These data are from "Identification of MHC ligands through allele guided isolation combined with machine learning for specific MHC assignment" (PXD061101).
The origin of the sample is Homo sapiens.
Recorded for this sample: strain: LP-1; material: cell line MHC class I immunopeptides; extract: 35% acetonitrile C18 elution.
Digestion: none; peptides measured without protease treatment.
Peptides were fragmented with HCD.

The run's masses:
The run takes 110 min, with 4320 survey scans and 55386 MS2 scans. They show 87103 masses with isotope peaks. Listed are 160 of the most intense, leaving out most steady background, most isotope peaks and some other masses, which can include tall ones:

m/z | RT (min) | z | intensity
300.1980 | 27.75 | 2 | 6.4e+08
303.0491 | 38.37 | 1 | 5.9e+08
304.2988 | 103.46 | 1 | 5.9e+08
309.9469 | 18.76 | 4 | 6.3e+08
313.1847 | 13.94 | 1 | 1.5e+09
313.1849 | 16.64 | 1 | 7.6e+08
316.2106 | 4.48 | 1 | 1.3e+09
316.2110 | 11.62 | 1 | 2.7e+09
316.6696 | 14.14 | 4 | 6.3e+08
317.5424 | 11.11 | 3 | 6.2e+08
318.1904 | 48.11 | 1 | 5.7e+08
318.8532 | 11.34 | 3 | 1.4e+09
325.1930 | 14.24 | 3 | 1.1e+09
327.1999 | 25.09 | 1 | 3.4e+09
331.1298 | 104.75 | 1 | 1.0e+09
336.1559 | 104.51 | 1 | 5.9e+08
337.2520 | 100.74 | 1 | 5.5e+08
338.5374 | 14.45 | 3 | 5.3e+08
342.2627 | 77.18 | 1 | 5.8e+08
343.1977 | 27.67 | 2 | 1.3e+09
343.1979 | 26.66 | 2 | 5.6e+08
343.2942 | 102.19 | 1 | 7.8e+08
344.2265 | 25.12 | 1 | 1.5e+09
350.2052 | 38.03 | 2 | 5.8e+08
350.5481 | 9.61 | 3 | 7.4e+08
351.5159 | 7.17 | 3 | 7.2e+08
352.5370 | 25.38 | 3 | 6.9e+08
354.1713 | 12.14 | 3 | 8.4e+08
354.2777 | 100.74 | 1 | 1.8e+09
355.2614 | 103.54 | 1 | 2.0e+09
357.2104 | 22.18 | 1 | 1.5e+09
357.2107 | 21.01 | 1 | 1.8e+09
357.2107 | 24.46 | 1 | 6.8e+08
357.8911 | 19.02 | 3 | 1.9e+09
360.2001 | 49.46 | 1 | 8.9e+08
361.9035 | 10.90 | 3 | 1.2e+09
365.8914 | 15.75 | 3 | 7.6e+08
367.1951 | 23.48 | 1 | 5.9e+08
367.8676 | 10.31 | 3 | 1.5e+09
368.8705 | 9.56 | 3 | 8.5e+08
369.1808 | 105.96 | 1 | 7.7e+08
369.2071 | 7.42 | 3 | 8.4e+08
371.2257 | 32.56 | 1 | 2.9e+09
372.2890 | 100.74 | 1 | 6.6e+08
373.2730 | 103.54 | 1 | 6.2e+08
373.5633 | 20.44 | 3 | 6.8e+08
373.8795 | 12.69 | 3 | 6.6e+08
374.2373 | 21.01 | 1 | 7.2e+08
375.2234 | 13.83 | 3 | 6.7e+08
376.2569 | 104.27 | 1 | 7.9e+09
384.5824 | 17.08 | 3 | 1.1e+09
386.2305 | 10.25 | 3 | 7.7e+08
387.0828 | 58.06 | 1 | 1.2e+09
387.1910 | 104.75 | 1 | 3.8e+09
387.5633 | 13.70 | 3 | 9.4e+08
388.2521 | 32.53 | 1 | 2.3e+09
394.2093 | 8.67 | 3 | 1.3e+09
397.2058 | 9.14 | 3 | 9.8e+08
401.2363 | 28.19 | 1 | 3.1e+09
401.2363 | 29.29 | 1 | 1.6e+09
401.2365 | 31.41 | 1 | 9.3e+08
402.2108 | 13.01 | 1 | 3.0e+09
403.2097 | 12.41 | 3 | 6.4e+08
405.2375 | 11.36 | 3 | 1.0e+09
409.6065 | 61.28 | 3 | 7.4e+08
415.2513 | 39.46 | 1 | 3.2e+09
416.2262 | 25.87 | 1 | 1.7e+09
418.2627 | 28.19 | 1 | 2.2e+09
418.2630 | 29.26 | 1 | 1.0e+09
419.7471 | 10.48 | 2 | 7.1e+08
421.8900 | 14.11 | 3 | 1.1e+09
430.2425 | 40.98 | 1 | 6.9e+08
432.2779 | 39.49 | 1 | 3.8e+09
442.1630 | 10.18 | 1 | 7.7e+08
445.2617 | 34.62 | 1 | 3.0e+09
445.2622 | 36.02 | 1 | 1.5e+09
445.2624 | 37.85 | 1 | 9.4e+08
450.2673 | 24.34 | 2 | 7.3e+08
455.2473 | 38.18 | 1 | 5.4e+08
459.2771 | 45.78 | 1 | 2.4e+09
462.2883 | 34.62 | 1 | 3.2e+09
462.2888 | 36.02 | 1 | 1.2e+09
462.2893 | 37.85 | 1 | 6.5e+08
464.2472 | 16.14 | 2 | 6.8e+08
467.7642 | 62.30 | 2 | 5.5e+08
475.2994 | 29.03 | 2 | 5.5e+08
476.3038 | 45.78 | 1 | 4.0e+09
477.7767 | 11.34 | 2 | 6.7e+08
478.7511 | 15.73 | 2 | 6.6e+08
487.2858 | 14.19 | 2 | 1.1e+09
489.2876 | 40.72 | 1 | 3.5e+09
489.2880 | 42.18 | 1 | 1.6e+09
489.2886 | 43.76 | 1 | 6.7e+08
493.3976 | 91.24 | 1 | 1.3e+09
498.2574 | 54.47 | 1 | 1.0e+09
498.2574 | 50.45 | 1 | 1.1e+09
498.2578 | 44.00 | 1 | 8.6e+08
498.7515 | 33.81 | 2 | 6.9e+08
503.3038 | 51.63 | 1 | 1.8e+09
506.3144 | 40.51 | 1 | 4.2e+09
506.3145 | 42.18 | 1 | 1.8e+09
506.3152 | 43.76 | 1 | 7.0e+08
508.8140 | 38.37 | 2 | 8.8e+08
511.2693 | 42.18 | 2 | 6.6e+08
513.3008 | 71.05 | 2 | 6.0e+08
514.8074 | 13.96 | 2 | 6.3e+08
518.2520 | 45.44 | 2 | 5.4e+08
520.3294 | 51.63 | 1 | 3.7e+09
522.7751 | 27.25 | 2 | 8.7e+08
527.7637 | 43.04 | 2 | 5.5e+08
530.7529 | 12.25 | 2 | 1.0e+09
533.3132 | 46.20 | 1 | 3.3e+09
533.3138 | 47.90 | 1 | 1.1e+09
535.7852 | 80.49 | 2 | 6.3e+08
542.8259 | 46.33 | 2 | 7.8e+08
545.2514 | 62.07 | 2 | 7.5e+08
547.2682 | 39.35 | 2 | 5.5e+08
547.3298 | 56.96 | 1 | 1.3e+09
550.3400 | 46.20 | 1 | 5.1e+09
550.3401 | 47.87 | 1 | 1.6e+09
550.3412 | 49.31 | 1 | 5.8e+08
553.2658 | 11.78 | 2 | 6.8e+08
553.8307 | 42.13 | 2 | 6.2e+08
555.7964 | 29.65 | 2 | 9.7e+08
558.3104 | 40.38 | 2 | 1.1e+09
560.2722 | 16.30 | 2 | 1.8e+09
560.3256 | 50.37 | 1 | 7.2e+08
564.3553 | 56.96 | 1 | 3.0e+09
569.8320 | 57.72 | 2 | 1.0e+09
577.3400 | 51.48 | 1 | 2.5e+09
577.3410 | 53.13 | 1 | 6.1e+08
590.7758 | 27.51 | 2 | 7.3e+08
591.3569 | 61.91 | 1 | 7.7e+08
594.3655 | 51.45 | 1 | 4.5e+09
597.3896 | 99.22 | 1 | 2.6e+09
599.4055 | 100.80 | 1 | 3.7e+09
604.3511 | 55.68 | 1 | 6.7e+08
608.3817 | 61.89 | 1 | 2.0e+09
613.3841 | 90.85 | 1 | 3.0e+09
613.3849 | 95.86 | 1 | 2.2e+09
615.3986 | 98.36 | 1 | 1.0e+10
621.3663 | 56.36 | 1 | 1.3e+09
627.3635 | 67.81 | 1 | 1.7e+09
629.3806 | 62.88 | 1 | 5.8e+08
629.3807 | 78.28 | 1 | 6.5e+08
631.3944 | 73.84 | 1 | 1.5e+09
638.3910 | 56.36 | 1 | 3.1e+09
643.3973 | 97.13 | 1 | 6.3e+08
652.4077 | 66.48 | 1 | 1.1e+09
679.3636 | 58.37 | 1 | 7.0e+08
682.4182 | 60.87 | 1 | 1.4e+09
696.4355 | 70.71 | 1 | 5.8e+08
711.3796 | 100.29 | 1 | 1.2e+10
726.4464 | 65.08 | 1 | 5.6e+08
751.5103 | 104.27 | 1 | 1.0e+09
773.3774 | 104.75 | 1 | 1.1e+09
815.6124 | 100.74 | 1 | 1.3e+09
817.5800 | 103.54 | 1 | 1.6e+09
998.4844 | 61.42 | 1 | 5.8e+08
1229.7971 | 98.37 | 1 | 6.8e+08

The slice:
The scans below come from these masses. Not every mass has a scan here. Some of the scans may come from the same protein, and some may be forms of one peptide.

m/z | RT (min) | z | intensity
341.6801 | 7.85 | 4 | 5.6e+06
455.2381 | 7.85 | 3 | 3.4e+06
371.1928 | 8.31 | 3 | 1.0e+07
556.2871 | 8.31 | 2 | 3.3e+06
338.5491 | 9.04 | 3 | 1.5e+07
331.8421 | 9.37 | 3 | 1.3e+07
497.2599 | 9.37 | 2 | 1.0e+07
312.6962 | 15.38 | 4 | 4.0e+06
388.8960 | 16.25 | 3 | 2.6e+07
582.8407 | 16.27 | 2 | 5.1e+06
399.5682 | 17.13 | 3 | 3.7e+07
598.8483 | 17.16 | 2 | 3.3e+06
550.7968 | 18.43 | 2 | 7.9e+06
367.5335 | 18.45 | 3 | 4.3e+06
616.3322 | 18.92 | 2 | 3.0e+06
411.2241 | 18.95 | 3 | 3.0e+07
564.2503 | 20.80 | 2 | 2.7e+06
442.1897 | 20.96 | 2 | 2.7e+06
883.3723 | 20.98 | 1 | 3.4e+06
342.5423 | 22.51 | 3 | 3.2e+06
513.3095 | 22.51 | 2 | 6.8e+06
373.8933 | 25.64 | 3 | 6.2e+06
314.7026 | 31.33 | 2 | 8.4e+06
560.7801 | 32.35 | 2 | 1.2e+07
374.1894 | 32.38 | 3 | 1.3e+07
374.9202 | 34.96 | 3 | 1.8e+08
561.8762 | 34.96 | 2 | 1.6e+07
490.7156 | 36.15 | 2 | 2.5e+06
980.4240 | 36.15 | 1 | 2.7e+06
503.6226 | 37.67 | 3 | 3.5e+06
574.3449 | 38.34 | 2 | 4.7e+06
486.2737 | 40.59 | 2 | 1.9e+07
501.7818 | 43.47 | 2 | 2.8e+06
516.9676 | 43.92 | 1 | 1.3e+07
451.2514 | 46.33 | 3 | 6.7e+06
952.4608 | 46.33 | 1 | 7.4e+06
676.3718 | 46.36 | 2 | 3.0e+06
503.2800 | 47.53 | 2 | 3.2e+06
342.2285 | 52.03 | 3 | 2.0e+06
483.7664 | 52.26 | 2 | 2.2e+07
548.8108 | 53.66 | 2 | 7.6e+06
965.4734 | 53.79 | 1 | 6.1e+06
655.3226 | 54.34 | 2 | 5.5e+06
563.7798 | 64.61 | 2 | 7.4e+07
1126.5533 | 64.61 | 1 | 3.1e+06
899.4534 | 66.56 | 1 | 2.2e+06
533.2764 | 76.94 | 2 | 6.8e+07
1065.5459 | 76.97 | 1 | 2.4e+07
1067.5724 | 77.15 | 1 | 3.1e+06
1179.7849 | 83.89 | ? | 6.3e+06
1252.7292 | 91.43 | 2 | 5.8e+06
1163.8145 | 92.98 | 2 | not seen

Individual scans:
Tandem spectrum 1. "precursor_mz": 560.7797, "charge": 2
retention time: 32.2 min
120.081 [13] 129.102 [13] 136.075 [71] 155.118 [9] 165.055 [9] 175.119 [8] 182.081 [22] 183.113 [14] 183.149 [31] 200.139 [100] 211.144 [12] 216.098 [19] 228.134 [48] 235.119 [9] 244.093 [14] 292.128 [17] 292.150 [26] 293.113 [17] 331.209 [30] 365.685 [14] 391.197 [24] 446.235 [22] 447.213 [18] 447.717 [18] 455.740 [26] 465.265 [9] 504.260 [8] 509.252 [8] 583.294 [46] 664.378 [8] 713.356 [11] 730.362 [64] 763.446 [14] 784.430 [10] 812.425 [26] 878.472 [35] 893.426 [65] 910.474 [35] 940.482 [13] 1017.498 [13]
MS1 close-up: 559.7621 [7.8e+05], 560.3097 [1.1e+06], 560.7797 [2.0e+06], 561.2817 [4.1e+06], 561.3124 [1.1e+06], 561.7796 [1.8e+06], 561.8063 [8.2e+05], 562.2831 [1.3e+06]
Best match: NLYFHDVGR
Estimated confidence: high
Other candidates: -
Assigned peaks: imm. F = 120.081, imm. Y = 136.075, y1 = 175.119, a2 = 200.139, b2 = 228.134, y5^2 = 292.150, y3 = 331.209, y6^2 = 365.685, b3 = 391.197, y4 = 446.235, y7^2 = 447.213, y7^2 isotope = 447.717, y5 = 583.294, y6 = 730.362, y7 = 893.426

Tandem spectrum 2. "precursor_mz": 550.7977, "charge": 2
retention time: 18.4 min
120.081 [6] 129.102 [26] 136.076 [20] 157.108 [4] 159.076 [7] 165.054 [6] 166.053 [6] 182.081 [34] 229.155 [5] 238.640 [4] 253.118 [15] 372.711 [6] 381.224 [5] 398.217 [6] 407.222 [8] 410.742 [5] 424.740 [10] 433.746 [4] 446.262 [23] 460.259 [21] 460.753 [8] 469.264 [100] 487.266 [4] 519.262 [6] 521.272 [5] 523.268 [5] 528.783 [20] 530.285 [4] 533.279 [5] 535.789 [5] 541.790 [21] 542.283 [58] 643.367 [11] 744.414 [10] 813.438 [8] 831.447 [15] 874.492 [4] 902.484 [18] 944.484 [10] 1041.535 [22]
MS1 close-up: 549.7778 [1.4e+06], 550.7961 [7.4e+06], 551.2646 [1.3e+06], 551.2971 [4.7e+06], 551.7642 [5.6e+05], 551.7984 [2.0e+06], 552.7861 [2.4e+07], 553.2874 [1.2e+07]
Best match: RYRAITSAY
Estimated confidence: high
Other candidates: -
Assigned peaks: imm. Y = 136.076, internal SA = 159.076, y1 = 182.081, y2 = 253.118, b6-NH3^2 = 372.711, b6^2 = 381.224, b7^2 = 424.740, b8^2 = 460.259, b4-NH3 = 530.285, precursor-H2O^2 = 541.790, precursor-NH3^2 = 542.283, b5-NH3 = 643.367, b6-NH3 = 744.414, b7-NH3 = 831.447, b8-NH3 = 902.484, y8 = 944.484

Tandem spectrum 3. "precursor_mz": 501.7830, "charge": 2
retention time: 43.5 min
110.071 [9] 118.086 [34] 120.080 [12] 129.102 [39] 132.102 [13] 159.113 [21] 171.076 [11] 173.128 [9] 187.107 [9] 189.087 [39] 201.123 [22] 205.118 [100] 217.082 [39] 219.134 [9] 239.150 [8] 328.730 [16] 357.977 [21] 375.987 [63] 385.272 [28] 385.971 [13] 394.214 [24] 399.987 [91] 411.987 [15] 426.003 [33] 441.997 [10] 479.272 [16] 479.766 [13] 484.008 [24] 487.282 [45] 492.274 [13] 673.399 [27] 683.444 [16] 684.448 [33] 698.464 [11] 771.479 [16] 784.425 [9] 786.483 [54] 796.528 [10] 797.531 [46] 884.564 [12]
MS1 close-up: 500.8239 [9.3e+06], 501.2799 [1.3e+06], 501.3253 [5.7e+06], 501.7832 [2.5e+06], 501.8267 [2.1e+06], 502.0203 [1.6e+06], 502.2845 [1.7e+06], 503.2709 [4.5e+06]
Best match: SELARINSL
Estimated confidence: fairly high
Other candidates: -
Assigned peaks: y1 = 132.102, a2 = 189.087, y2-H2O = 201.123, b2 = 217.082, y2 = 219.134, y6 = 673.399, b7 = 784.425, y7 = 786.483

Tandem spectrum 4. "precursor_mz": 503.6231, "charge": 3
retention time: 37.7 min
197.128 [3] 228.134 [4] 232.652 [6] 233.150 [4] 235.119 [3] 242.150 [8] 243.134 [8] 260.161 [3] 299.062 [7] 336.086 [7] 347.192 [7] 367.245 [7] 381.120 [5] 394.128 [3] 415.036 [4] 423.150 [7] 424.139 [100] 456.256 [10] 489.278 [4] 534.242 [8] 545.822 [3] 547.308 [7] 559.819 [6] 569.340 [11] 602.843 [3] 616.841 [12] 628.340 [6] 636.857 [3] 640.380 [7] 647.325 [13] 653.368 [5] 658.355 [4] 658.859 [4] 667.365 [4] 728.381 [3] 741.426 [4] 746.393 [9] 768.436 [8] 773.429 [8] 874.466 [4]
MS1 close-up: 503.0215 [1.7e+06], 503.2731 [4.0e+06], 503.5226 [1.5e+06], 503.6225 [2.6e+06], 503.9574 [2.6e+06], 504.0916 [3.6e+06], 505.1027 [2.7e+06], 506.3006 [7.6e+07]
Best match: REAVIAQISSHVKA
Estimated confidence: fairly high
Other candidates: -
Assigned peaks: b4 = 456.256, b5 = 569.340, y6 = 628.340, b6 = 640.380, y7 = 741.426, b7 = 768.436

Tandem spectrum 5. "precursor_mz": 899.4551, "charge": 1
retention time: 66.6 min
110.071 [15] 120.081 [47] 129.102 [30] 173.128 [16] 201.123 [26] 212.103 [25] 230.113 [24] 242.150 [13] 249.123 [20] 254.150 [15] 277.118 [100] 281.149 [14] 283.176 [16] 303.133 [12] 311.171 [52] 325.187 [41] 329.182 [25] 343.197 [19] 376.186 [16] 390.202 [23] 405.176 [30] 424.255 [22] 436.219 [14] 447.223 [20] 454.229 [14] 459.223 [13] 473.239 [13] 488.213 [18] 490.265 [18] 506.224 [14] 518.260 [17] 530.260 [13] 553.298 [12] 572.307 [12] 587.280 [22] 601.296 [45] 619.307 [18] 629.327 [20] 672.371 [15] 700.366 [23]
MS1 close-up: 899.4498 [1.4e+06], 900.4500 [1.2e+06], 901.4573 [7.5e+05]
Best match: FEIGATVY
Estimated confidence: fairly high
Other candidates: -
Assigned peaks: imm. F = 120.081, internal GAT-H2O = 212.103, internal GAT = 230.113, internal IGA = 242.150, a2 = 249.123, b2 = 277.118, y2 = 281.149, internal GATV = 329.182, internal IGAT = 343.197, b3 = 390.202, b4 = 447.223, a5 = 490.265, b5 = 518.260, b6-H2O = 601.296, b6 = 619.307, b7-H2O = 700.366

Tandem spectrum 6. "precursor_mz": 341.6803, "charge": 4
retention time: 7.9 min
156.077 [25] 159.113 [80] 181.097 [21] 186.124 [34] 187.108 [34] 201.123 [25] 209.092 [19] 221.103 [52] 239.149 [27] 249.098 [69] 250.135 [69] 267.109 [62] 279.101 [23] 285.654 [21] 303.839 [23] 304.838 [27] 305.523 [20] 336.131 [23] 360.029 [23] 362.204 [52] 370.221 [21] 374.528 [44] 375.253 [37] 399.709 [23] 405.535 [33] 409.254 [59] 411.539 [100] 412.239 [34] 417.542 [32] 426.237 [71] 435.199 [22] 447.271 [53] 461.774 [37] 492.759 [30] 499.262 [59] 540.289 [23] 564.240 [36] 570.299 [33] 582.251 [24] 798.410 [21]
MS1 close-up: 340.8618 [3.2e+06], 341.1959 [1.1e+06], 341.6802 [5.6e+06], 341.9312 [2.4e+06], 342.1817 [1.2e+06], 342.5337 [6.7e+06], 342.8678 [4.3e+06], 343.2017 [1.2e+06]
Best match: IEHSVEVAHGKAS
Estimated confidence: high
Other candidates: -
Assigned peaks: y5^2 = 250.135, y6^2 = 285.654, y4 = 362.204, y11^3 = 374.528, y8^2 = 399.709, y12^3 = 417.542, y10^2 = 492.759, y5 = 499.262, y6 = 570.299, y8 = 798.410

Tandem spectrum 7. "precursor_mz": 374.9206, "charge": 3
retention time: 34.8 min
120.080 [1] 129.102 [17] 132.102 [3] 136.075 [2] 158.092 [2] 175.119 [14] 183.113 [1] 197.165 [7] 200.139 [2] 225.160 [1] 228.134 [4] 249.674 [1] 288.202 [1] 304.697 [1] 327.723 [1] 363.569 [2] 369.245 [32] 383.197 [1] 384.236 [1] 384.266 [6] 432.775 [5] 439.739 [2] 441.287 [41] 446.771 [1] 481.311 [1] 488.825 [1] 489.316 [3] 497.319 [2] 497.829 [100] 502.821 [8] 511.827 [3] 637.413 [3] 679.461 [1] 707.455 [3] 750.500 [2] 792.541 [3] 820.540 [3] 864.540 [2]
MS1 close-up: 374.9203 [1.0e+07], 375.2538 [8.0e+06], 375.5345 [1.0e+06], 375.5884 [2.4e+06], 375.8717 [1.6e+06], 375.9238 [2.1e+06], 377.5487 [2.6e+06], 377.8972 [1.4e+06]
Best match: KLNIRPLLR
Estimated confidence: high
Other candidates: -
Assigned peaks: y1-NH3 = 158.092, y1 = 175.119, internal LN-CO = 200.139, b2-NH3 = 225.160, internal LN = 228.134, y4^2 = 249.674, y2 = 288.202, b5-NH3^2 = 304.697, y5^2 = 327.723, precursor-NH3^3 = 369.245, internal NIR = 384.236, y6^2 = 384.266, y7-NH3^2 = 432.775, y7^2 = 441.287, y4-NH3 = 481.311, y8-NH3^2 = 489.316, internal LNIR = 497.319, y8^2 = 497.829, y5-NH3 = 637.413, y6-NH3 = 750.500, y7-NH3 = 864.540

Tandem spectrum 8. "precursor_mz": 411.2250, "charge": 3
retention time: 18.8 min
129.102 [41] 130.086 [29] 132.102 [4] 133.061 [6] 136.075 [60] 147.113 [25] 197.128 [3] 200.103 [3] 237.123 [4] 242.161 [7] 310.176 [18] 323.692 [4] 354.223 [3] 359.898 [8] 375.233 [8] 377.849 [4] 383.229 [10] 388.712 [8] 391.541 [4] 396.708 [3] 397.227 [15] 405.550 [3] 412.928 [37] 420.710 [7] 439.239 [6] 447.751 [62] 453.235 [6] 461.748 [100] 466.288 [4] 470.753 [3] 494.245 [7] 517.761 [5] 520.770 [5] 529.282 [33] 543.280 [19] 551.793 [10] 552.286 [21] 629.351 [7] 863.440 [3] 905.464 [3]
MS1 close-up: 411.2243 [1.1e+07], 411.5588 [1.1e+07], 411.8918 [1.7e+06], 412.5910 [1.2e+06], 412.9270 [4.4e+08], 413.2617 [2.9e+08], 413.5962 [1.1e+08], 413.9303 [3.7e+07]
Best match: RVARYFEYK
Estimated confidence: high
Other candidates: -
Assigned peaks: y1-H2O = 129.102, y1-NH3 = 130.086, imm. Y = 136.075, y1 = 147.113, b4^2 = 242.161, y2 = 310.176, b5^2 = 323.692, b6-NH3^2 = 388.712, b6^2 = 397.227, precursor-NH3^3 = 405.550, b7^2 = 461.748, b4-NH3 = 466.288, y8-H2O^2 = 529.282, b8^2 = 543.280, b5-NH3 = 629.351

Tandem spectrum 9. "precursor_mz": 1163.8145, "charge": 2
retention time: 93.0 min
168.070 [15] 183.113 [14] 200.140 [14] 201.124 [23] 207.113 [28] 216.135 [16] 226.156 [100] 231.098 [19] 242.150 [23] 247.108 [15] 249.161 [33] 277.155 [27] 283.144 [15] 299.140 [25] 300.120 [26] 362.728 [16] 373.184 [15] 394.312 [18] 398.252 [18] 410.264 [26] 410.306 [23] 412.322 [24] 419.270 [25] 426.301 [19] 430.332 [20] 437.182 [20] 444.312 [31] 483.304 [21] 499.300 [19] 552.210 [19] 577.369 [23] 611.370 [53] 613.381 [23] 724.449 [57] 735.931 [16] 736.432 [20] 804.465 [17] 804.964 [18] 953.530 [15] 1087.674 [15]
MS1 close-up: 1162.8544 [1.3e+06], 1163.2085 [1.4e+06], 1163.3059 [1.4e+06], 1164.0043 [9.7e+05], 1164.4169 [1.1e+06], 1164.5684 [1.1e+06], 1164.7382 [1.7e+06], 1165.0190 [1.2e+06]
Best match: none found

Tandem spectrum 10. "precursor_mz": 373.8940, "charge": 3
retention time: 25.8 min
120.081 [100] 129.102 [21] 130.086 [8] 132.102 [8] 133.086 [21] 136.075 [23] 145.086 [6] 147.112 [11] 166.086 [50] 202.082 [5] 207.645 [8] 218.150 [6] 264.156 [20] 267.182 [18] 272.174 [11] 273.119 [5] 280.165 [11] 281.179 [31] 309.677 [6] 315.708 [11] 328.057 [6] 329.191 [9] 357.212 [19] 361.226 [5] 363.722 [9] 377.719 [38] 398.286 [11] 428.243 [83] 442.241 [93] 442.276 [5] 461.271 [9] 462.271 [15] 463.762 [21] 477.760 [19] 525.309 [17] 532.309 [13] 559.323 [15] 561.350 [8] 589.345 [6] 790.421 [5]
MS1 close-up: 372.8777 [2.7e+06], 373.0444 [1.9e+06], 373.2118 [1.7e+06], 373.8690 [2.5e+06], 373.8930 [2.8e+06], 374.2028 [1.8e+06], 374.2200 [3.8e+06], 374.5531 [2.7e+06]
Best match: RLKYPPFAK
Estimated confidence: high
Other candidates: -
Assigned peaks: imm. F = 120.081, y1-H2O = 129.102, y1-NH3 = 130.086, imm. Y = 136.075, y1 = 147.112, y2 = 218.150, b4-H2O^2 = 272.174, y5^2 = 280.165, b4^2 = 281.179, b3 = 398.286, y4 = 462.271, y5 = 559.323, b4 = 561.350

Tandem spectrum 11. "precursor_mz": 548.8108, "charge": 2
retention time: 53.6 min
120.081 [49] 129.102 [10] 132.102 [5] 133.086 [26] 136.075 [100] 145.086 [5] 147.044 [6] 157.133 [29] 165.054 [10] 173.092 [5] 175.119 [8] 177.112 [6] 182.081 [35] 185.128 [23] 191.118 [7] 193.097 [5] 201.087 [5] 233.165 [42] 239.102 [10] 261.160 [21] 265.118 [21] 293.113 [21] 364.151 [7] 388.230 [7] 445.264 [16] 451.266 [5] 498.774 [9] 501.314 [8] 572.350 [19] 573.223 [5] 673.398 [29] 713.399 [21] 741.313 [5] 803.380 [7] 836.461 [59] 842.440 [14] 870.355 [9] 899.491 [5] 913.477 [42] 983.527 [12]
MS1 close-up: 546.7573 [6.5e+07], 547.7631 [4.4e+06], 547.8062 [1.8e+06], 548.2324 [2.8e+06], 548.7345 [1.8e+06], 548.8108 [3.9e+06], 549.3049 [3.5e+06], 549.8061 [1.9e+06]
Best match: IFYTAIVNR
Estimated confidence: high
Other candidates: -
Assigned peaks: imm. F = 120.081, imm. Y = 136.075, internal AI-CO = 157.133, internal TA = 173.092, y1 = 175.119, internal AI = 185.128, a2 = 233.165, b2 = 261.160, internal YT = 265.118, y3 = 388.230, y4 = 501.314, y5 = 572.350, y6 = 673.398, y7 = 836.461, y8 = 983.527

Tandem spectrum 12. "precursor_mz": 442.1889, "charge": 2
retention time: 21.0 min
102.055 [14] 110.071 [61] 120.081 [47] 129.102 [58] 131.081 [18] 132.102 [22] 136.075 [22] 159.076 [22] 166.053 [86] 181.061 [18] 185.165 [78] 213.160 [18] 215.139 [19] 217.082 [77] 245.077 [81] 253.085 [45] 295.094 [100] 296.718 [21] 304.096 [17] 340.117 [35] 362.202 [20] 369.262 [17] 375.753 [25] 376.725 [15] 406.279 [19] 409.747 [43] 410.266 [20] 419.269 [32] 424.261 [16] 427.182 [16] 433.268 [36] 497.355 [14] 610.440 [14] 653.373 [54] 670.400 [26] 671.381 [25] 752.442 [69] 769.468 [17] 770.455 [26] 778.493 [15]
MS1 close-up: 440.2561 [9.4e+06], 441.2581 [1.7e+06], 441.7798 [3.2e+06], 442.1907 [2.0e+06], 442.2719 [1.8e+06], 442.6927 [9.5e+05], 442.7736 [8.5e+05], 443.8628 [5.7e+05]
Best match: DEISVSSM[+15.9949]
Estimated confidence: high
Other candidates: -
Assigned peaks: imm. E = 102.055, y1 = 166.053, a2 = 217.082, b2 = 245.077, y2 = 253.085, y3 = 340.117, b4-H2O = 427.182

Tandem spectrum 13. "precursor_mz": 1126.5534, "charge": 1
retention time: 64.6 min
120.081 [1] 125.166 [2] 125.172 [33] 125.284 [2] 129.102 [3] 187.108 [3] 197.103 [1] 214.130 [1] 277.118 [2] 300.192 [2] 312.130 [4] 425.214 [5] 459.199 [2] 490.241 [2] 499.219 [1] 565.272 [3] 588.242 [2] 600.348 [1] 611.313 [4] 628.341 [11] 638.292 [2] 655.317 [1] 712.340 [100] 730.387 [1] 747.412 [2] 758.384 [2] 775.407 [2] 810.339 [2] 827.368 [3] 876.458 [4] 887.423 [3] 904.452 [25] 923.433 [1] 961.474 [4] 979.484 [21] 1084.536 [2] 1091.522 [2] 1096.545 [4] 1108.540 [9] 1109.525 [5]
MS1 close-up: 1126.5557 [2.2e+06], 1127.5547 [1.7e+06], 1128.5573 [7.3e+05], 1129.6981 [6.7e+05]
Best match: SVIDGRFEGF
Estimated confidence: high
Other candidates: -
Assigned peaks: imm. F = 120.081, b2 = 187.108, internal GR = 214.130, internal FE = 277.118, b3 = 300.192, internal GRFE = 490.241, y4 = 499.219, a6 = 600.348, b6-NH3 = 611.313, b6 = 628.341, y5-NH3 = 638.292, y5 = 655.317, y6 = 712.340, a7 = 747.412, b7-NH3 = 758.384, b7 = 775.407, y7-NH3 = 810.339, y7 = 827.368, a8 = 876.458, b8-NH3 = 887.423, b8 = 904.452, y8-NH3 = 923.433, b9 = 961.474, precursor-H2O = 1108.540, precursor-NH3 = 1109.525

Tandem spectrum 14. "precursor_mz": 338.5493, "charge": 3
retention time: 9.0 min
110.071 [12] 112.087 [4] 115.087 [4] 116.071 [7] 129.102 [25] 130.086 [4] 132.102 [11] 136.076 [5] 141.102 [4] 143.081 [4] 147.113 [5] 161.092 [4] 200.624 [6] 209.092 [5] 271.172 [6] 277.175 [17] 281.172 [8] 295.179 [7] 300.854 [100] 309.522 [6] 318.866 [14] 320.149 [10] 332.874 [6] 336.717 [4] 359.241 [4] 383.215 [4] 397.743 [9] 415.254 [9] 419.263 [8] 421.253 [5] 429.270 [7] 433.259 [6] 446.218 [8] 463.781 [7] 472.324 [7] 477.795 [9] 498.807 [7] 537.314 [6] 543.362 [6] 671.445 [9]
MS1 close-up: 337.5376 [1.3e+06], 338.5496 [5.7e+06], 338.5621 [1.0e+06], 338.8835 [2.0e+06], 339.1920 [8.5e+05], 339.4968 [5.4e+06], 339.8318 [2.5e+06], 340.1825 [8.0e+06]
Best match: RSRAALRAL
Estimated confidence: high
Other candidates: -
Assigned peaks: imm. R-NH3 = 112.087, y1 = 132.102, b3^2 = 200.624, precursor-NH3^3 = 332.874, y3 = 359.241, b3-NH3 = 383.215, b7-NH3^2 = 397.743, y8^2 = 429.270, b8-NH3^2 = 433.259, y4 = 472.324, y5 = 543.362

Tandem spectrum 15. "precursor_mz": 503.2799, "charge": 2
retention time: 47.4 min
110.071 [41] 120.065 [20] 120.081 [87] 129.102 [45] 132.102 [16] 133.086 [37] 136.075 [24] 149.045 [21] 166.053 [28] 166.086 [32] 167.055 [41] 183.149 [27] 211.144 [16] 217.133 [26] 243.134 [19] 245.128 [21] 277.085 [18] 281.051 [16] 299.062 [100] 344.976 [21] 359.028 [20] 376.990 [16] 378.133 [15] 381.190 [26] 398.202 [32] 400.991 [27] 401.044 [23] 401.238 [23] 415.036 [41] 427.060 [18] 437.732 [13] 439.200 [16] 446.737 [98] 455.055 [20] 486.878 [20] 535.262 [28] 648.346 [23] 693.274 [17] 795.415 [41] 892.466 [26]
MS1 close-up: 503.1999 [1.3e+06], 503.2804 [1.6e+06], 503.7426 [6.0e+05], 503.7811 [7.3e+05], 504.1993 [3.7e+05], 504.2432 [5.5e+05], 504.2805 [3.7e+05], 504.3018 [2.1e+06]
Best match: LPFIHHEL
Estimated confidence: high
Other candidates: -
Assigned peaks: imm. H = 110.071, imm. F = 120.081, y1 = 132.102, a2 = 183.149, b2 = 211.144, y2-H2O = 243.134, y3 = 398.202, b7^2 = 437.732, y7^2 = 446.737, y4 = 535.262, y5 = 648.346, y6 = 795.415, y7 = 892.466

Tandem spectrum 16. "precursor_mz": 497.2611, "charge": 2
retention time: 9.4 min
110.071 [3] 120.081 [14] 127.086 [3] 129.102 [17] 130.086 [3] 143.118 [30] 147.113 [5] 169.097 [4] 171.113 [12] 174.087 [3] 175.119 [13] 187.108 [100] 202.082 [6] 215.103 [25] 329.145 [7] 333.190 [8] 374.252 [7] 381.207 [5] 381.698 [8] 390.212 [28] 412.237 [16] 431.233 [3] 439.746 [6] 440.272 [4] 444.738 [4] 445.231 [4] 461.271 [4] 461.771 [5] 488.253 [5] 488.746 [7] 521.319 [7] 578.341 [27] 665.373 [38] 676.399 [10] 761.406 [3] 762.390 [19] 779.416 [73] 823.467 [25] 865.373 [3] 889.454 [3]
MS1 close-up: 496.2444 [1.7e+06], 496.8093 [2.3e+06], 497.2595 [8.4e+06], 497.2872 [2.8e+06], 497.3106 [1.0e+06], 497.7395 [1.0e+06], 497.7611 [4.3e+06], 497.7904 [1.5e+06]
Best match: DVNSGFAKR
Estimated confidence: high
Other candidates: -
Assigned peaks: imm. F = 120.081, internal NS-CO = 174.087, y1 = 175.119, a2 = 187.108, internal NS = 202.082, b2 = 215.103, b3 = 329.145, y6^2 = 333.190, y3 = 374.252, y7-H2O^2 = 381.207, y7-NH3^2 = 381.698, y7^2 = 390.212, y8-NH3^2 = 431.233, y8^2 = 439.746, precursor-H2O^2 = 488.253, precursor-NH3^2 = 488.746, y4 = 521.319, y5 = 578.341, y6 = 665.373, y7-H2O = 761.406, y7-NH3 = 762.390, y7 = 779.416

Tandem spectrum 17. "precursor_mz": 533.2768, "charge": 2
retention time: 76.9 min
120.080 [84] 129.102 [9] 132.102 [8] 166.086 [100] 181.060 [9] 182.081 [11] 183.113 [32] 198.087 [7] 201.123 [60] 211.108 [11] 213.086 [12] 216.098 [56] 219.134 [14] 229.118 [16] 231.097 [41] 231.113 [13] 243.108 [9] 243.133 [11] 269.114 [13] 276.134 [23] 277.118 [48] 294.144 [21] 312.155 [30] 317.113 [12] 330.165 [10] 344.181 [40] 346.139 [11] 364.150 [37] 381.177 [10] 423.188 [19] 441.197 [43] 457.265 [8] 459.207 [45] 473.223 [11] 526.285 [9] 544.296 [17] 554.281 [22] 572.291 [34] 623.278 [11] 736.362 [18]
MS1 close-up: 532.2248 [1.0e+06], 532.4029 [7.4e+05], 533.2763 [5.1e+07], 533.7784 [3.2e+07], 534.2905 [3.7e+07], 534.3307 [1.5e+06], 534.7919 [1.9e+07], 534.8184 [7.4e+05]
Best match: EVTEIISQF
Estimated confidence: high
Other candidates: -
Assigned peaks: imm. F = 120.080, y1 = 166.086, internal SQ-H2O = 198.087, a2 = 201.123, b2-H2O = 211.108, internal TE-H2O = 213.086, internal SQ = 216.098, b2 = 229.118, internal TE = 231.097, internal EI = 243.133, y2-H2O = 276.134, y2-NH3 = 277.118, y2 = 294.144, b3-H2O = 312.155, b3 = 330.165, internal TEI = 344.181, y3-NH3 = 364.150, y3 = 381.177, b4-H2O = 441.197, internal TEII = 457.265, b4 = 459.207, a5 = 544.296, b5-H2O = 554.281, b5 = 572.291

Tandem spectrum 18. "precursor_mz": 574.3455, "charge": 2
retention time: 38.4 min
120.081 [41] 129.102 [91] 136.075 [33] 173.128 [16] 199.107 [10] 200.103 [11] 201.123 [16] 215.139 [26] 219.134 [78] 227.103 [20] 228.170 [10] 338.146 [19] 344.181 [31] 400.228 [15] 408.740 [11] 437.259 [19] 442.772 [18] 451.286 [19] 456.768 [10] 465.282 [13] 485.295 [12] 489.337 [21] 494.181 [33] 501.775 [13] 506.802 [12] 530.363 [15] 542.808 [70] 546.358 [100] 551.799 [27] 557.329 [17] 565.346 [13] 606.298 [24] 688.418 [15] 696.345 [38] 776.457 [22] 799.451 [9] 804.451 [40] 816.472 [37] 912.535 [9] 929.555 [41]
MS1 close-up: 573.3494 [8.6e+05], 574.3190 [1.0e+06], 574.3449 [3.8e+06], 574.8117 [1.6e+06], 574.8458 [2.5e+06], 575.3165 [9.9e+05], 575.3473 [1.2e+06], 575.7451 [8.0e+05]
Best match: KVKNFAQLTV
Estimated confidence: fairly high
Other candidates: -
Assigned peaks: imm. F = 120.081, y2-H2O = 201.123, y2 = 219.134, b2 = 228.170, b7-NH3^2 = 400.228, b7^2 = 408.740, b8-NH3^2 = 456.768, b8^2 = 465.282, b9-H2O^2 = 506.802, b6 = 688.418, b7-NH3 = 799.451, b7 = 816.472, b8-NH3 = 912.535, b8 = 929.555

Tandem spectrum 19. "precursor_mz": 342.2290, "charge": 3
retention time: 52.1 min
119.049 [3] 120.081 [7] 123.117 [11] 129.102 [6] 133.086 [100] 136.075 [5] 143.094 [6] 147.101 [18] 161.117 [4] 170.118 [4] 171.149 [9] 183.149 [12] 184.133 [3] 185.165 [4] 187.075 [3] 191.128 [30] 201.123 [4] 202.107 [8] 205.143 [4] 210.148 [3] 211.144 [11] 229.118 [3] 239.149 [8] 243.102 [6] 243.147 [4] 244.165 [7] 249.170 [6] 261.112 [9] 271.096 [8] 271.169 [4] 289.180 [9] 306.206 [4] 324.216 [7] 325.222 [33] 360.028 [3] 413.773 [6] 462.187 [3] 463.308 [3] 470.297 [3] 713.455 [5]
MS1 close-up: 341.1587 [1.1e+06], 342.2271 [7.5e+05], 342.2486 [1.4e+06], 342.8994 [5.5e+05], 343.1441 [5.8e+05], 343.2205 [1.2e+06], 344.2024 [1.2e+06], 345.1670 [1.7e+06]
Best match: VVLDKLLPK
Estimated confidence: fairly high
Other candidates: -
Assigned peaks: y1-H2O = 129.102, a2 = 171.149, y2 = 244.165, y7^2 = 413.773, y8^2 = 463.308, y6 = 713.455

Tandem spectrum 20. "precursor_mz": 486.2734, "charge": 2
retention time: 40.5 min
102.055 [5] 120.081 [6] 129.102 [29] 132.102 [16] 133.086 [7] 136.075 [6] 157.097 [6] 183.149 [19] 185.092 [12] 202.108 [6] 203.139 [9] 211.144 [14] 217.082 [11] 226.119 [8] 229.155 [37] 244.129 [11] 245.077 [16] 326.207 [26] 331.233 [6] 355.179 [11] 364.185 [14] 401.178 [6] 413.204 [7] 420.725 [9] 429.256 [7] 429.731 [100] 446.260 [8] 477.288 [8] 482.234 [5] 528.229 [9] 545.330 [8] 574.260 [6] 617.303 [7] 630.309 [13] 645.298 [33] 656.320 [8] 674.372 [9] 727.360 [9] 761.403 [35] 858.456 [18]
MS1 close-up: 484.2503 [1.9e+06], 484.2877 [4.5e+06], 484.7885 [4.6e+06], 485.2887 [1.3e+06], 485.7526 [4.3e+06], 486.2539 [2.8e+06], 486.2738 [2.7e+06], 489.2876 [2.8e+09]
Best match: LPSEVDKAL
Estimated confidence: high
Other candidates: -
Assigned peaks: imm. E = 102.055, y1 = 132.102, internal PS-CO = 157.097, a2 = 183.149, internal PS = 185.092, y2 = 203.139, b2 = 211.144, internal SE = 217.082, internal DK = 244.129, y3 = 331.233, internal PSEV = 413.204, b8^2 = 420.725, y8^2 = 429.731, y4 = 446.260, internal PSEVD = 528.229, y5 = 545.330, internal PSEVDK = 656.320, y6 = 674.372, y7 = 761.403, y8 = 858.456

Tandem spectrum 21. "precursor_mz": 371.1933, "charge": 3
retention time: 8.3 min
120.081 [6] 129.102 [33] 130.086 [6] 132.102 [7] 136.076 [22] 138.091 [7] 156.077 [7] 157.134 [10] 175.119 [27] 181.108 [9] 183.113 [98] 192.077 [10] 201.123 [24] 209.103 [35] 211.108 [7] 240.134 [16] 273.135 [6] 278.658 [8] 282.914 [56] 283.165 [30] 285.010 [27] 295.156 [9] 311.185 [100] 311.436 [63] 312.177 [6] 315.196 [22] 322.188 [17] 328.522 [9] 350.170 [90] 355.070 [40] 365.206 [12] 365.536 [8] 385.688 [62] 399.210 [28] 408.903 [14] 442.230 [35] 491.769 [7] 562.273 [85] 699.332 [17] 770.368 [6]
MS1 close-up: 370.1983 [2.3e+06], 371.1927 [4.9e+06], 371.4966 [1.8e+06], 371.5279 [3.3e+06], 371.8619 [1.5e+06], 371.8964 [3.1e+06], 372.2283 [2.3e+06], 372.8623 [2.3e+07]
Best match: EVLAHYSHR
Estimated confidence: high
Other candidates: -
Assigned peaks: imm. Y = 136.076, y1 = 175.119, a2 = 201.123, b2-H2O = 211.108, y7^3 = 295.156, y2 = 312.177, internal LAH = 322.188, y5^2 = 350.170, y6^2 = 385.688, y3 = 399.210, y7^2 = 442.230, y8^2 = 491.769, y4 = 562.273, y5 = 699.332, y6 = 770.368

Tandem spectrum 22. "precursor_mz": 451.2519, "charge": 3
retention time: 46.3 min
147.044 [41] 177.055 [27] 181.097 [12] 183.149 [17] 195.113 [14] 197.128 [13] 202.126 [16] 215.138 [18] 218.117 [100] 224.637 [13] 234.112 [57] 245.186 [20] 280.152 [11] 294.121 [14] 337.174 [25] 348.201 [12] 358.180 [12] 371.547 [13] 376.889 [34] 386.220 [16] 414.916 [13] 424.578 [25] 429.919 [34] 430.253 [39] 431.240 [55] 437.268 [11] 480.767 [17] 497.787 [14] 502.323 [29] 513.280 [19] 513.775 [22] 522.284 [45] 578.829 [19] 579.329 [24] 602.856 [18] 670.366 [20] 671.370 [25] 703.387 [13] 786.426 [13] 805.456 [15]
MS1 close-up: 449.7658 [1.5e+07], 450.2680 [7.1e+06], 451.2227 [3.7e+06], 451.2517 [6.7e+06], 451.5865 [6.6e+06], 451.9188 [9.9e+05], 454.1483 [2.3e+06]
Best match: M[+15.9949]PIHQNLKELL
Estimated confidence: fairly high
Other candidates: -
Assigned peaks: b2-CH4SO = 181.097, y2 = 245.186, b3 = 358.180, precursor-CH4SO^3 = 429.919, precursor-CH4SO^3 isotope = 430.253, b4-CH4SO = 431.240, y8^2 = 497.787, y4 = 502.323, y10^2 = 602.856, b7-CH4SO = 786.426

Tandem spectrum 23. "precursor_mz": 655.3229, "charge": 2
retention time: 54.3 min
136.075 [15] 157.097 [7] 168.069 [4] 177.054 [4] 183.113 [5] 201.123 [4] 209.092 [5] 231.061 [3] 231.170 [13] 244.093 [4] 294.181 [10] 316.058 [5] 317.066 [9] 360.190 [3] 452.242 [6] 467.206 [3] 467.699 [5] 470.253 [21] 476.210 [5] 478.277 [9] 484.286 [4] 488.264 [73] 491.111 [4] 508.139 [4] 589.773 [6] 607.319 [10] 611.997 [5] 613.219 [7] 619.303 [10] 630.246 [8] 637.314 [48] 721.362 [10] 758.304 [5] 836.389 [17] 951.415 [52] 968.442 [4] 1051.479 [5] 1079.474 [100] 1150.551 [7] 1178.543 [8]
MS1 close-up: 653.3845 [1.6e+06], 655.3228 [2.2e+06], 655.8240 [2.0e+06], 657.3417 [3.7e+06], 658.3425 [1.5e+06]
Best match: [-17.0265]-QPIRENDDQVL
Estimated confidence: high
Other candidates: -
Assigned peaks: b2 = 209.092, internal DD = 231.061, y2 = 231.170, internal EN = 244.093, a3 = 294.181, b8-H2O^2 = 467.206, b8-NH3^2 = 467.699, b8^2 = 476.210, b4 = 478.277, b10^2 = 589.773, b5 = 607.319, b6 = 721.362, b7 = 836.389, b8 = 951.415, a9 = 1051.479, b9 = 1079.474, a10 = 1150.551, b10 = 1178.543

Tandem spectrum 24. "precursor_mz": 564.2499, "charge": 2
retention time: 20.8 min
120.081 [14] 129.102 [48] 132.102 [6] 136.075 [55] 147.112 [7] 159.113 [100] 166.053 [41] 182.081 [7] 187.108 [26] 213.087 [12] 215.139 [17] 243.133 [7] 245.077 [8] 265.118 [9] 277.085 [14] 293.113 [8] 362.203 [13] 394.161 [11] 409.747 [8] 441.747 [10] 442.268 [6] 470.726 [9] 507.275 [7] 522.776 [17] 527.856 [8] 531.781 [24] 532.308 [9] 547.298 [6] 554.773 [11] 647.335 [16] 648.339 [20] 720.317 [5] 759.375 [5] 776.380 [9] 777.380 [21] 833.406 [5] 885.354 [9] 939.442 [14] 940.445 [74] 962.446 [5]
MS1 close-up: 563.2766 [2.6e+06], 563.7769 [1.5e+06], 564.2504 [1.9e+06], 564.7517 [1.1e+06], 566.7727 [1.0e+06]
Best match: LEKAFEDEM[+15.9949]
Estimated confidence: high
Other candidates: -
Assigned peaks: imm. F = 120.081, y1 = 166.053, a2 = 215.139, b2 = 243.133, y2-H2O = 277.085, b4 = 442.268, b7 = 833.406, y7 = 885.354, b8 = 962.446

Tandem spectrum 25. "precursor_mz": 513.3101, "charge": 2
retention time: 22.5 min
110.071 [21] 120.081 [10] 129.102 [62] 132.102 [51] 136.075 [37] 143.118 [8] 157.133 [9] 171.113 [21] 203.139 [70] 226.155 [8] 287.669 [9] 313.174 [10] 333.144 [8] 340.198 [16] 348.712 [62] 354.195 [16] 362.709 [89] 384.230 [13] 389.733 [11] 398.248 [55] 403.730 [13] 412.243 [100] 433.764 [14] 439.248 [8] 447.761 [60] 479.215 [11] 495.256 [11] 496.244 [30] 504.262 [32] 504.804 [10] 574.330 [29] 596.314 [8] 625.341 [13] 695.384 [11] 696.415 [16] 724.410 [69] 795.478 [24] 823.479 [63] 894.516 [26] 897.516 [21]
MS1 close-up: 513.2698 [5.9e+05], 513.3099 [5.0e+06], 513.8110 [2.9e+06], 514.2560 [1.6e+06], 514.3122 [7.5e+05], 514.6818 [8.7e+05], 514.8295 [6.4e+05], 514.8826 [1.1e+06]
Best match: KPRDQVVAL
Estimated confidence: high
Other candidates: -
Assigned peaks: y1 = 132.102, internal VA-CO = 143.118, internal VA = 171.113, y2 = 203.139, b2 = 226.155, b5^2 = 313.174, b6-NH3^2 = 354.195, b6^2 = 362.709, b7-NH3^2 = 403.730, b7^2 = 412.243, b8-NH3^2 = 439.248, b8^2 = 447.761, internal PRDQV = 596.314, b5 = 625.341, internal PRDQVV = 695.384, a6 = 696.415, b6 = 724.410, a7 = 795.478, b7 = 823.479, b8 = 894.516, y8 = 897.516

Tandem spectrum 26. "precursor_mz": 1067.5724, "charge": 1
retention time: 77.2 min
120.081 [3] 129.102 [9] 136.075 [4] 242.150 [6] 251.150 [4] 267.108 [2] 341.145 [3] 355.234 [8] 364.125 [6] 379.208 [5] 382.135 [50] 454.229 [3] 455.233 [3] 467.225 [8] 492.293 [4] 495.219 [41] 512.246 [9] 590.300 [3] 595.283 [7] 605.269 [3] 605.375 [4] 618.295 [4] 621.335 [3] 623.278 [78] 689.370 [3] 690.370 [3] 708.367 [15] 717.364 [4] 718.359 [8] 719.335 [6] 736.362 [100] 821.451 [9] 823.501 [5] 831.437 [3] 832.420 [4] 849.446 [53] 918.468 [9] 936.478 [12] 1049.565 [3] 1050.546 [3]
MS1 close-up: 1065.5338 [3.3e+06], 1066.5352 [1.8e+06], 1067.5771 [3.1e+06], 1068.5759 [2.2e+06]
Best match: DEHLQLISL
Estimated confidence: high
Other candidates: -
Assigned peaks: internal LQ = 242.150, internal HL = 251.150, internal EH = 267.108, internal LQL = 355.234, internal HLQ = 379.208, b3 = 382.135, a4 = 467.225, internal HLQL = 492.293, b4 = 495.219, a5 = 595.283, b5-H2O = 605.269, b5 = 623.278, a6 = 708.367, b6-NH3 = 719.335, b6 = 736.362, a7 = 821.451, y7 = 823.501, b7-H2O = 831.437, b7-NH3 = 832.420, b7 = 849.446, b8-H2O = 918.468, b8 = 936.478, precursor-H2O = 1049.565, precursor-NH3 = 1050.546

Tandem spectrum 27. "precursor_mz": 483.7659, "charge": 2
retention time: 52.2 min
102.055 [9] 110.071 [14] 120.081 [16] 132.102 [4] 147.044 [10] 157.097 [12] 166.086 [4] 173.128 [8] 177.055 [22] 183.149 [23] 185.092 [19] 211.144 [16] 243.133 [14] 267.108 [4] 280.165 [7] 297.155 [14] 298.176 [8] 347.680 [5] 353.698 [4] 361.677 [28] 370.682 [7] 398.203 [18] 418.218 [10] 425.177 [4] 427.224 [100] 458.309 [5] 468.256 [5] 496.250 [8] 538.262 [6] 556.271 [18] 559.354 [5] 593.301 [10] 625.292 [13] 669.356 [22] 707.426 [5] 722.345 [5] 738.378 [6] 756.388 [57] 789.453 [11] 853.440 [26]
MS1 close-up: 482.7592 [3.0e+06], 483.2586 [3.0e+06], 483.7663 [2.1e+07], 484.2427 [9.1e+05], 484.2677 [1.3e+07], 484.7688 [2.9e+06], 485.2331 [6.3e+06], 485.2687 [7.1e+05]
Best match: LPSLSAHEL
Estimated confidence: high
Other candidates: -
Assigned peaks: imm. E = 102.055, imm. H = 110.071, y1 = 132.102, internal PS-CO = 157.097, a2 = 183.149, internal PS = 185.092, b2 = 211.144, y2-H2O = 243.133, internal HE = 267.108, b3-H2O = 280.165, b3 = 298.176, b7^2 = 353.698, y3 = 398.203, b8^2 = 418.218, internal SAHE = 425.177, y8^2 = 427.224, y5-H2O = 538.262, y5 = 556.271, internal PSLSAH = 593.301, y6 = 669.356, y7-H2O = 738.378, y7 = 756.388, y8 = 853.440

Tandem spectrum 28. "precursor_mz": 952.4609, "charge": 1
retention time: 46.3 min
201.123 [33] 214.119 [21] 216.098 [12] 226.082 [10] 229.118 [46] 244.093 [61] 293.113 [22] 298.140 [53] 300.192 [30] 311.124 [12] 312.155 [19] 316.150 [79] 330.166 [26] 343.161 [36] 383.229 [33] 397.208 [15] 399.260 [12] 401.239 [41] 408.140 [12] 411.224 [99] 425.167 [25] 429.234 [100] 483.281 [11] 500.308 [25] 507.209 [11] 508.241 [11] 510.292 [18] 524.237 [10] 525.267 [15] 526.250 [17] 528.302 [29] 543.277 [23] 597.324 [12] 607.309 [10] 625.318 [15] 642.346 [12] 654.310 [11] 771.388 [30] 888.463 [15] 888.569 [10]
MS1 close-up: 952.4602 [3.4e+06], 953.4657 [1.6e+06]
Best match: VESLVNEY
Estimated confidence: high
Other candidates: -
Assigned peaks: a2 = 201.123, internal VN = 214.119, internal NE-CO = 216.098, internal NE-H2O = 226.082, b2 = 229.118, internal NE = 244.093, y2-H2O = 293.113, internal SLV = 300.192, y2 = 311.124, internal ESL-H2O = 312.155, b3 = 316.150, internal ESL = 330.166, internal VNE = 343.161, a4 = 401.239, b4-H2O = 411.224, y3 = 425.167, b4 = 429.234, a5 = 500.308, y4-NH3 = 507.209, b5-H2O = 510.292, y4 = 524.237, b5 = 528.302, b6-NH3 = 625.318, b6 = 642.346, b7 = 771.388

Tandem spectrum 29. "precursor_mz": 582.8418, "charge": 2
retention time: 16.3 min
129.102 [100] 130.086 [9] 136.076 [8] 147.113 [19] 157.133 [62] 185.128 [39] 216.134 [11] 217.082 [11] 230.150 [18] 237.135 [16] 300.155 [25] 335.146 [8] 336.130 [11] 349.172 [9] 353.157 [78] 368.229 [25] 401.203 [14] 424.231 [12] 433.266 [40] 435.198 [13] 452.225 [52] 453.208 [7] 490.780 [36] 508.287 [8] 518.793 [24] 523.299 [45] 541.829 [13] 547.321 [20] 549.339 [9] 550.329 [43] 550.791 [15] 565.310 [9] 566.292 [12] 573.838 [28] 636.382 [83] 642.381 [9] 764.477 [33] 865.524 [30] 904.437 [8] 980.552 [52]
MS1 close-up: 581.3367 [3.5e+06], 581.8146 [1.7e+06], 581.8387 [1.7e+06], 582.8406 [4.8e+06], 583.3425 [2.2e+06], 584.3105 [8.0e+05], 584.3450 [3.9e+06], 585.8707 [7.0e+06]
Best match: ALDTKIGRYK
Estimated confidence: high
Other candidates: -
Assigned peaks: y1-H2O = 129.102, y1-NH3 = 130.086, imm. Y = 136.076, y1 = 147.113, a2 = 157.133, b2 = 185.128, internal DT = 217.082, internal TK = 230.150, b3 = 300.155, b4 = 401.203, y7^2 = 433.266, y8^2 = 490.780, y4 = 523.299, y9^2 = 547.321, precursor-H2O^2 = 573.838, y5 = 636.382, b6 = 642.381, y6 = 764.477, y7 = 865.524, y8 = 980.552

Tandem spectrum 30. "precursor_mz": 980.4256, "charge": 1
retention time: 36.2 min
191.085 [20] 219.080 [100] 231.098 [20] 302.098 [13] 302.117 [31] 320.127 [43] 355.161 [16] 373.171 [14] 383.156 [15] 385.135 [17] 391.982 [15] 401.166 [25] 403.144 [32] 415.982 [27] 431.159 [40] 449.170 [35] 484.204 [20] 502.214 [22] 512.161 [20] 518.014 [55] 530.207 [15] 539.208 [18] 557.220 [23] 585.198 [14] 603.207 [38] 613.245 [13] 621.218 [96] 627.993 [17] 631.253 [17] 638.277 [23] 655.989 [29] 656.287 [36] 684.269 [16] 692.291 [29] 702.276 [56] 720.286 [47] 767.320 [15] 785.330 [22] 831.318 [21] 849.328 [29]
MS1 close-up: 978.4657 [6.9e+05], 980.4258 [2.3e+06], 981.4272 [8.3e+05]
Best match: M[+15.9949]ATEGDVEL
Estimated confidence: high
Other candidates: -
Assigned peaks: a2 = 191.085, b2 = 219.080, internal TE = 231.098, internal EGD = 302.098, b3 = 320.127, internal EGDV = 401.166, internal TEGD = 403.144, b4-H2O = 431.159, b4 = 449.170, b6-CH4SO = 557.220, b6-H2O = 603.207, b6 = 621.218, b7-CH4SO = 656.287, a7 = 692.291, b7-H2O = 702.276, b7 = 720.286, b8-CH4SO = 785.330, b8-H2O = 831.318, b8 = 849.328

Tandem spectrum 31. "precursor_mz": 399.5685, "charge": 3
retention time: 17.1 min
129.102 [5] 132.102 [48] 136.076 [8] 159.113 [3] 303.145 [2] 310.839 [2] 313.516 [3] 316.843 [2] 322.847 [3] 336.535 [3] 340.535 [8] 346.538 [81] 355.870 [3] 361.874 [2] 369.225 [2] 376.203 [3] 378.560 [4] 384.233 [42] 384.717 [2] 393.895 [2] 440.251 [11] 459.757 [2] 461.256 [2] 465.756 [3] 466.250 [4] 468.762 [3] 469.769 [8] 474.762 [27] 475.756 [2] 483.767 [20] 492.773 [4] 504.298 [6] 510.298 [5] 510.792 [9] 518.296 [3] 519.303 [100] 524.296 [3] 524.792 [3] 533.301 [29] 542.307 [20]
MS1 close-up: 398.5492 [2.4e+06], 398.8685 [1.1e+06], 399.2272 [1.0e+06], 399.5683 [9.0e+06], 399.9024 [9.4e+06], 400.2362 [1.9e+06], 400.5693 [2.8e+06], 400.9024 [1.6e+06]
Best match: YRQFRKSVL
Estimated confidence: high
Other candidates: -
Assigned peaks: y1 = 132.102, imm. Y = 136.076, b2-NH3 = 303.145, b5^2 = 376.203, precursor-NH3^3 = 393.895, b6^2 = 440.251, b7-H2O^2 = 474.762, b7^2 = 483.767, internal FRKS = 519.303, b8-H2O^2 = 524.296, b8-NH3^2 = 524.792, b8^2 = 533.301

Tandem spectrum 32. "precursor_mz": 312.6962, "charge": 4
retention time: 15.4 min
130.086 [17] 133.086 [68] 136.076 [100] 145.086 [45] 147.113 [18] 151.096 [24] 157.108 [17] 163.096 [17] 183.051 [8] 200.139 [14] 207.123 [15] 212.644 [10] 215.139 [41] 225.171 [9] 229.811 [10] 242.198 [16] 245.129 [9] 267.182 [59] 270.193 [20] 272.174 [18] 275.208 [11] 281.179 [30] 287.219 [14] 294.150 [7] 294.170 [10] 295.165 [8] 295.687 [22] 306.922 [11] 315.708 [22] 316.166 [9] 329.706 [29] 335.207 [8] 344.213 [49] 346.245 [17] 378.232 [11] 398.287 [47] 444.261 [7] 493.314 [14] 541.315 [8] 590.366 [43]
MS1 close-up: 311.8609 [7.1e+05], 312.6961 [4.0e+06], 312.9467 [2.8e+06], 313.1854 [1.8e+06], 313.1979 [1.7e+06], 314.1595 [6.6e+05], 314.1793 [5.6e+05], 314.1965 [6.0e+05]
Relative to scan 10, this peptide measures about 128.10 Da heavier. The peaks in common include scan 10's b3, b4^2 and y1. Shifted by that mass, divided by the ion's charge: scan 10's y2 to 346.245 (y3 here), y4 to 590.366 (y5 here), y5^2 to 344.213 (y6^2 here).
Best match: RLKYPPFAKK
Estimated confidence: high
Other candidates: -
Assigned peaks: y1-NH3 = 130.086, imm. Y = 136.076, y1 = 147.113, internal AK = 200.139, y6^3 = 229.811, a2 = 242.198, internal PF = 245.129, b2 = 270.193, b4-H2O^2 = 272.174, y2 = 275.208, b4^2 = 281.179, y5^2 = 295.687, internal PFA = 316.166, b5^2 = 329.706, y6^2 = 344.213, y3 = 346.245, b6^2 = 378.232, b3 = 398.287, internal PFAK = 444.261, y4 = 493.314, internal PPFAK = 541.315, y5 = 590.366

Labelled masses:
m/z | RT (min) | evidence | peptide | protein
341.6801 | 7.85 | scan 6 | IEHSVEVAHGKAS | LAPTM5
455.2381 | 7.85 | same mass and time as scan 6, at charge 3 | IEHSVEVAHGKAS | LAPTM5
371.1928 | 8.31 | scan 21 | EVLAHYSHR | LIX1L
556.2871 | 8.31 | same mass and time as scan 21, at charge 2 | EVLAHYSHR | LIX1L
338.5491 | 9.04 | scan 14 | RSRAALRAL | P3H1
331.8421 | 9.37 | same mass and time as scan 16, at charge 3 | DVNSGFAKR | KIF18A
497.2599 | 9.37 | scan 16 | DVNSGFAKR | KIF18A
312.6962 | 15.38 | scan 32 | RLKYPPFAKK | ERI1
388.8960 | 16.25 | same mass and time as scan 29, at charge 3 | ALDTKIGRYK | SMARCA5
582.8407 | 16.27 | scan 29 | ALDTKIGRYK | SMARCA5
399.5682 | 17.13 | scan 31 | YRQFRKSVL | BCLAF1
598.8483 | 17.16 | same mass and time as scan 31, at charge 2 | YRQFRKSVL | BCLAF1
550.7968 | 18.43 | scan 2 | RYRAITSAY | RAB11B (or a close relative)
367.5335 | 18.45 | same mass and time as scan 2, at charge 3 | RYRAITSAY | RAB11B (or a close relative)
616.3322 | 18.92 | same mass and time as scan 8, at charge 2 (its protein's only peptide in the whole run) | RVARYFEYK | HYLS1 (rests on one peptide)
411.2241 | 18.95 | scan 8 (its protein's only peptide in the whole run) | RVARYFEYK | HYLS1 (rests on one peptide)
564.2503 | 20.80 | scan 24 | LEKAFEDEM[+15.9949] | BZW2
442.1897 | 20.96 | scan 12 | DEISVSSM[+15.9949] | AKAP9
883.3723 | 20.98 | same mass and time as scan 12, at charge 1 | DEISVSSM[+15.9949] | AKAP9
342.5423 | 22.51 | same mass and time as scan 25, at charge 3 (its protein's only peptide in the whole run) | KPRDQVVAL | ROBO1 (rests on one peptide)
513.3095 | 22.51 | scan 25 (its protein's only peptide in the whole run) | KPRDQVVAL | ROBO1 (rests on one peptide)
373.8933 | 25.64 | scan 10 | RLKYPPFAK | ERI1
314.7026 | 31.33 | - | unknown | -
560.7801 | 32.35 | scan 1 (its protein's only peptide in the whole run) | NLYFHDVGR | TMEM243 (rests on one peptide)
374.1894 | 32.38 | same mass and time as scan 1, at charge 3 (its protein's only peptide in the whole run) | NLYFHDVGR | TMEM243 (rests on one peptide)
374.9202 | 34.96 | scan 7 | KLNIRPLLR | EFTUD2
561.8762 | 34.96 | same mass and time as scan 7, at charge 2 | KLNIRPLLR | EFTUD2
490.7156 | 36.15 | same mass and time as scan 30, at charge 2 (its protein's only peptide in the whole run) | M[+15.9949]ATEGDVEL | HYPK (rests on one peptide)
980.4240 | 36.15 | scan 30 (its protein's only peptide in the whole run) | M[+15.9949]ATEGDVEL | HYPK (rests on one peptide)
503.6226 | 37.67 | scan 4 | REAVIAQISSHVKA | ADAM10
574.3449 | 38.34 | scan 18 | KVKNFAQLTV | RFC4
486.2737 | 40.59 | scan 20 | LPSEVDKAL | EFTUD2
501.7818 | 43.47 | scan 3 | SELARINSL | DMXL1 (or a close relative)
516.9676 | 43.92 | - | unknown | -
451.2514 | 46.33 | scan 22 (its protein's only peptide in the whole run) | M[+15.9949]PIHQNLKELL | MTMR1 (rests on one peptide)
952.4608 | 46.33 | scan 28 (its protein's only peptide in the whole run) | VESLVNEY | PDIA3 (rests on one peptide)
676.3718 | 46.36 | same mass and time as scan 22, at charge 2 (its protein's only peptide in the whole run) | M[+15.9949]PIHQNLKELL | MTMR1 (rests on one peptide)
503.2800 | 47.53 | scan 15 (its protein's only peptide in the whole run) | LPFIHHEL | OSGIN1 (rests on one peptide)
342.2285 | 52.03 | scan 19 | VVLDKLLPK | SMARCA5
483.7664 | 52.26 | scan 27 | LPSLSAHEL | FRMD8
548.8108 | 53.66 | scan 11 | IFYTAIVNR | HELLS
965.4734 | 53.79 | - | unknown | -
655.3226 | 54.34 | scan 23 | [-17.0265]-QPIRENDDQVL | DMXL1
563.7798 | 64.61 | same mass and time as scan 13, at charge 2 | SVIDGRFEGF | ADAM10
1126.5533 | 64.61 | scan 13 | SVIDGRFEGF | ADAM10
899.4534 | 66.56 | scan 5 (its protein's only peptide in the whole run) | FEIGATVY | GPAT4 (rests on one peptide)
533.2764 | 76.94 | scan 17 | EVTEIISQF | AKAP9
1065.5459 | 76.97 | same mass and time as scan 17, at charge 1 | EVTEIISQF | AKAP9
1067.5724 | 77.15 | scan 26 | DEHLQLISL | RFC4
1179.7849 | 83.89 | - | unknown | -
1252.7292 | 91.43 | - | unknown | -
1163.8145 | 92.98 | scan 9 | unknown | -

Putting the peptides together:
- Scans 3 and 23: 2 peptides of DmX-like protein 1 (DMXL1, Q9Y485). These scans cover residues 723-731 and 1793-1803 of its 3027 residues. 1 of the peptides could also come from a close relative.
- Scans 4 and 13: 2 peptides of Disintegrin and metalloproteinase domain-containing protein 10 (ADAM10, O14672). These scans cover residues 118-127 and 239-252 of its 748 residues.
- Scans 7 and 20: 2 peptides of 116 kDa U5 small nuclear ribonucleoprotein component (EFTUD2, Q15029). These scans cover residues 409-417 and 750-758 of its 972 residues.
- Scans 10 and 32: 2 peptides of 3'-5' exoribonuclease 1 (ERI1, Q8IV48). These scans cover residues 247-256 of its 349 residues.
- Scans 12 and 17: 2 peptides of A-kinase anchor protein 9 (AKAP9, Q99996). These scans cover residues 1567-1574 and 2816-2824 of its 3907 residues.
- Scans 18 and 26: 2 peptides of Replication factor C subunit 4 (RFC4, P35249). These scans cover residues 122-131 and 343-351 of its 363 residues.
- Scans 19 and 29: 2 peptides of SWI/SNF-related matrix-associated actin-dependent regulator of chromatin subfamily A member 5 (SMARCA5, O60264). These scans cover residues 486-494 and 920-929 of its 1052 residues.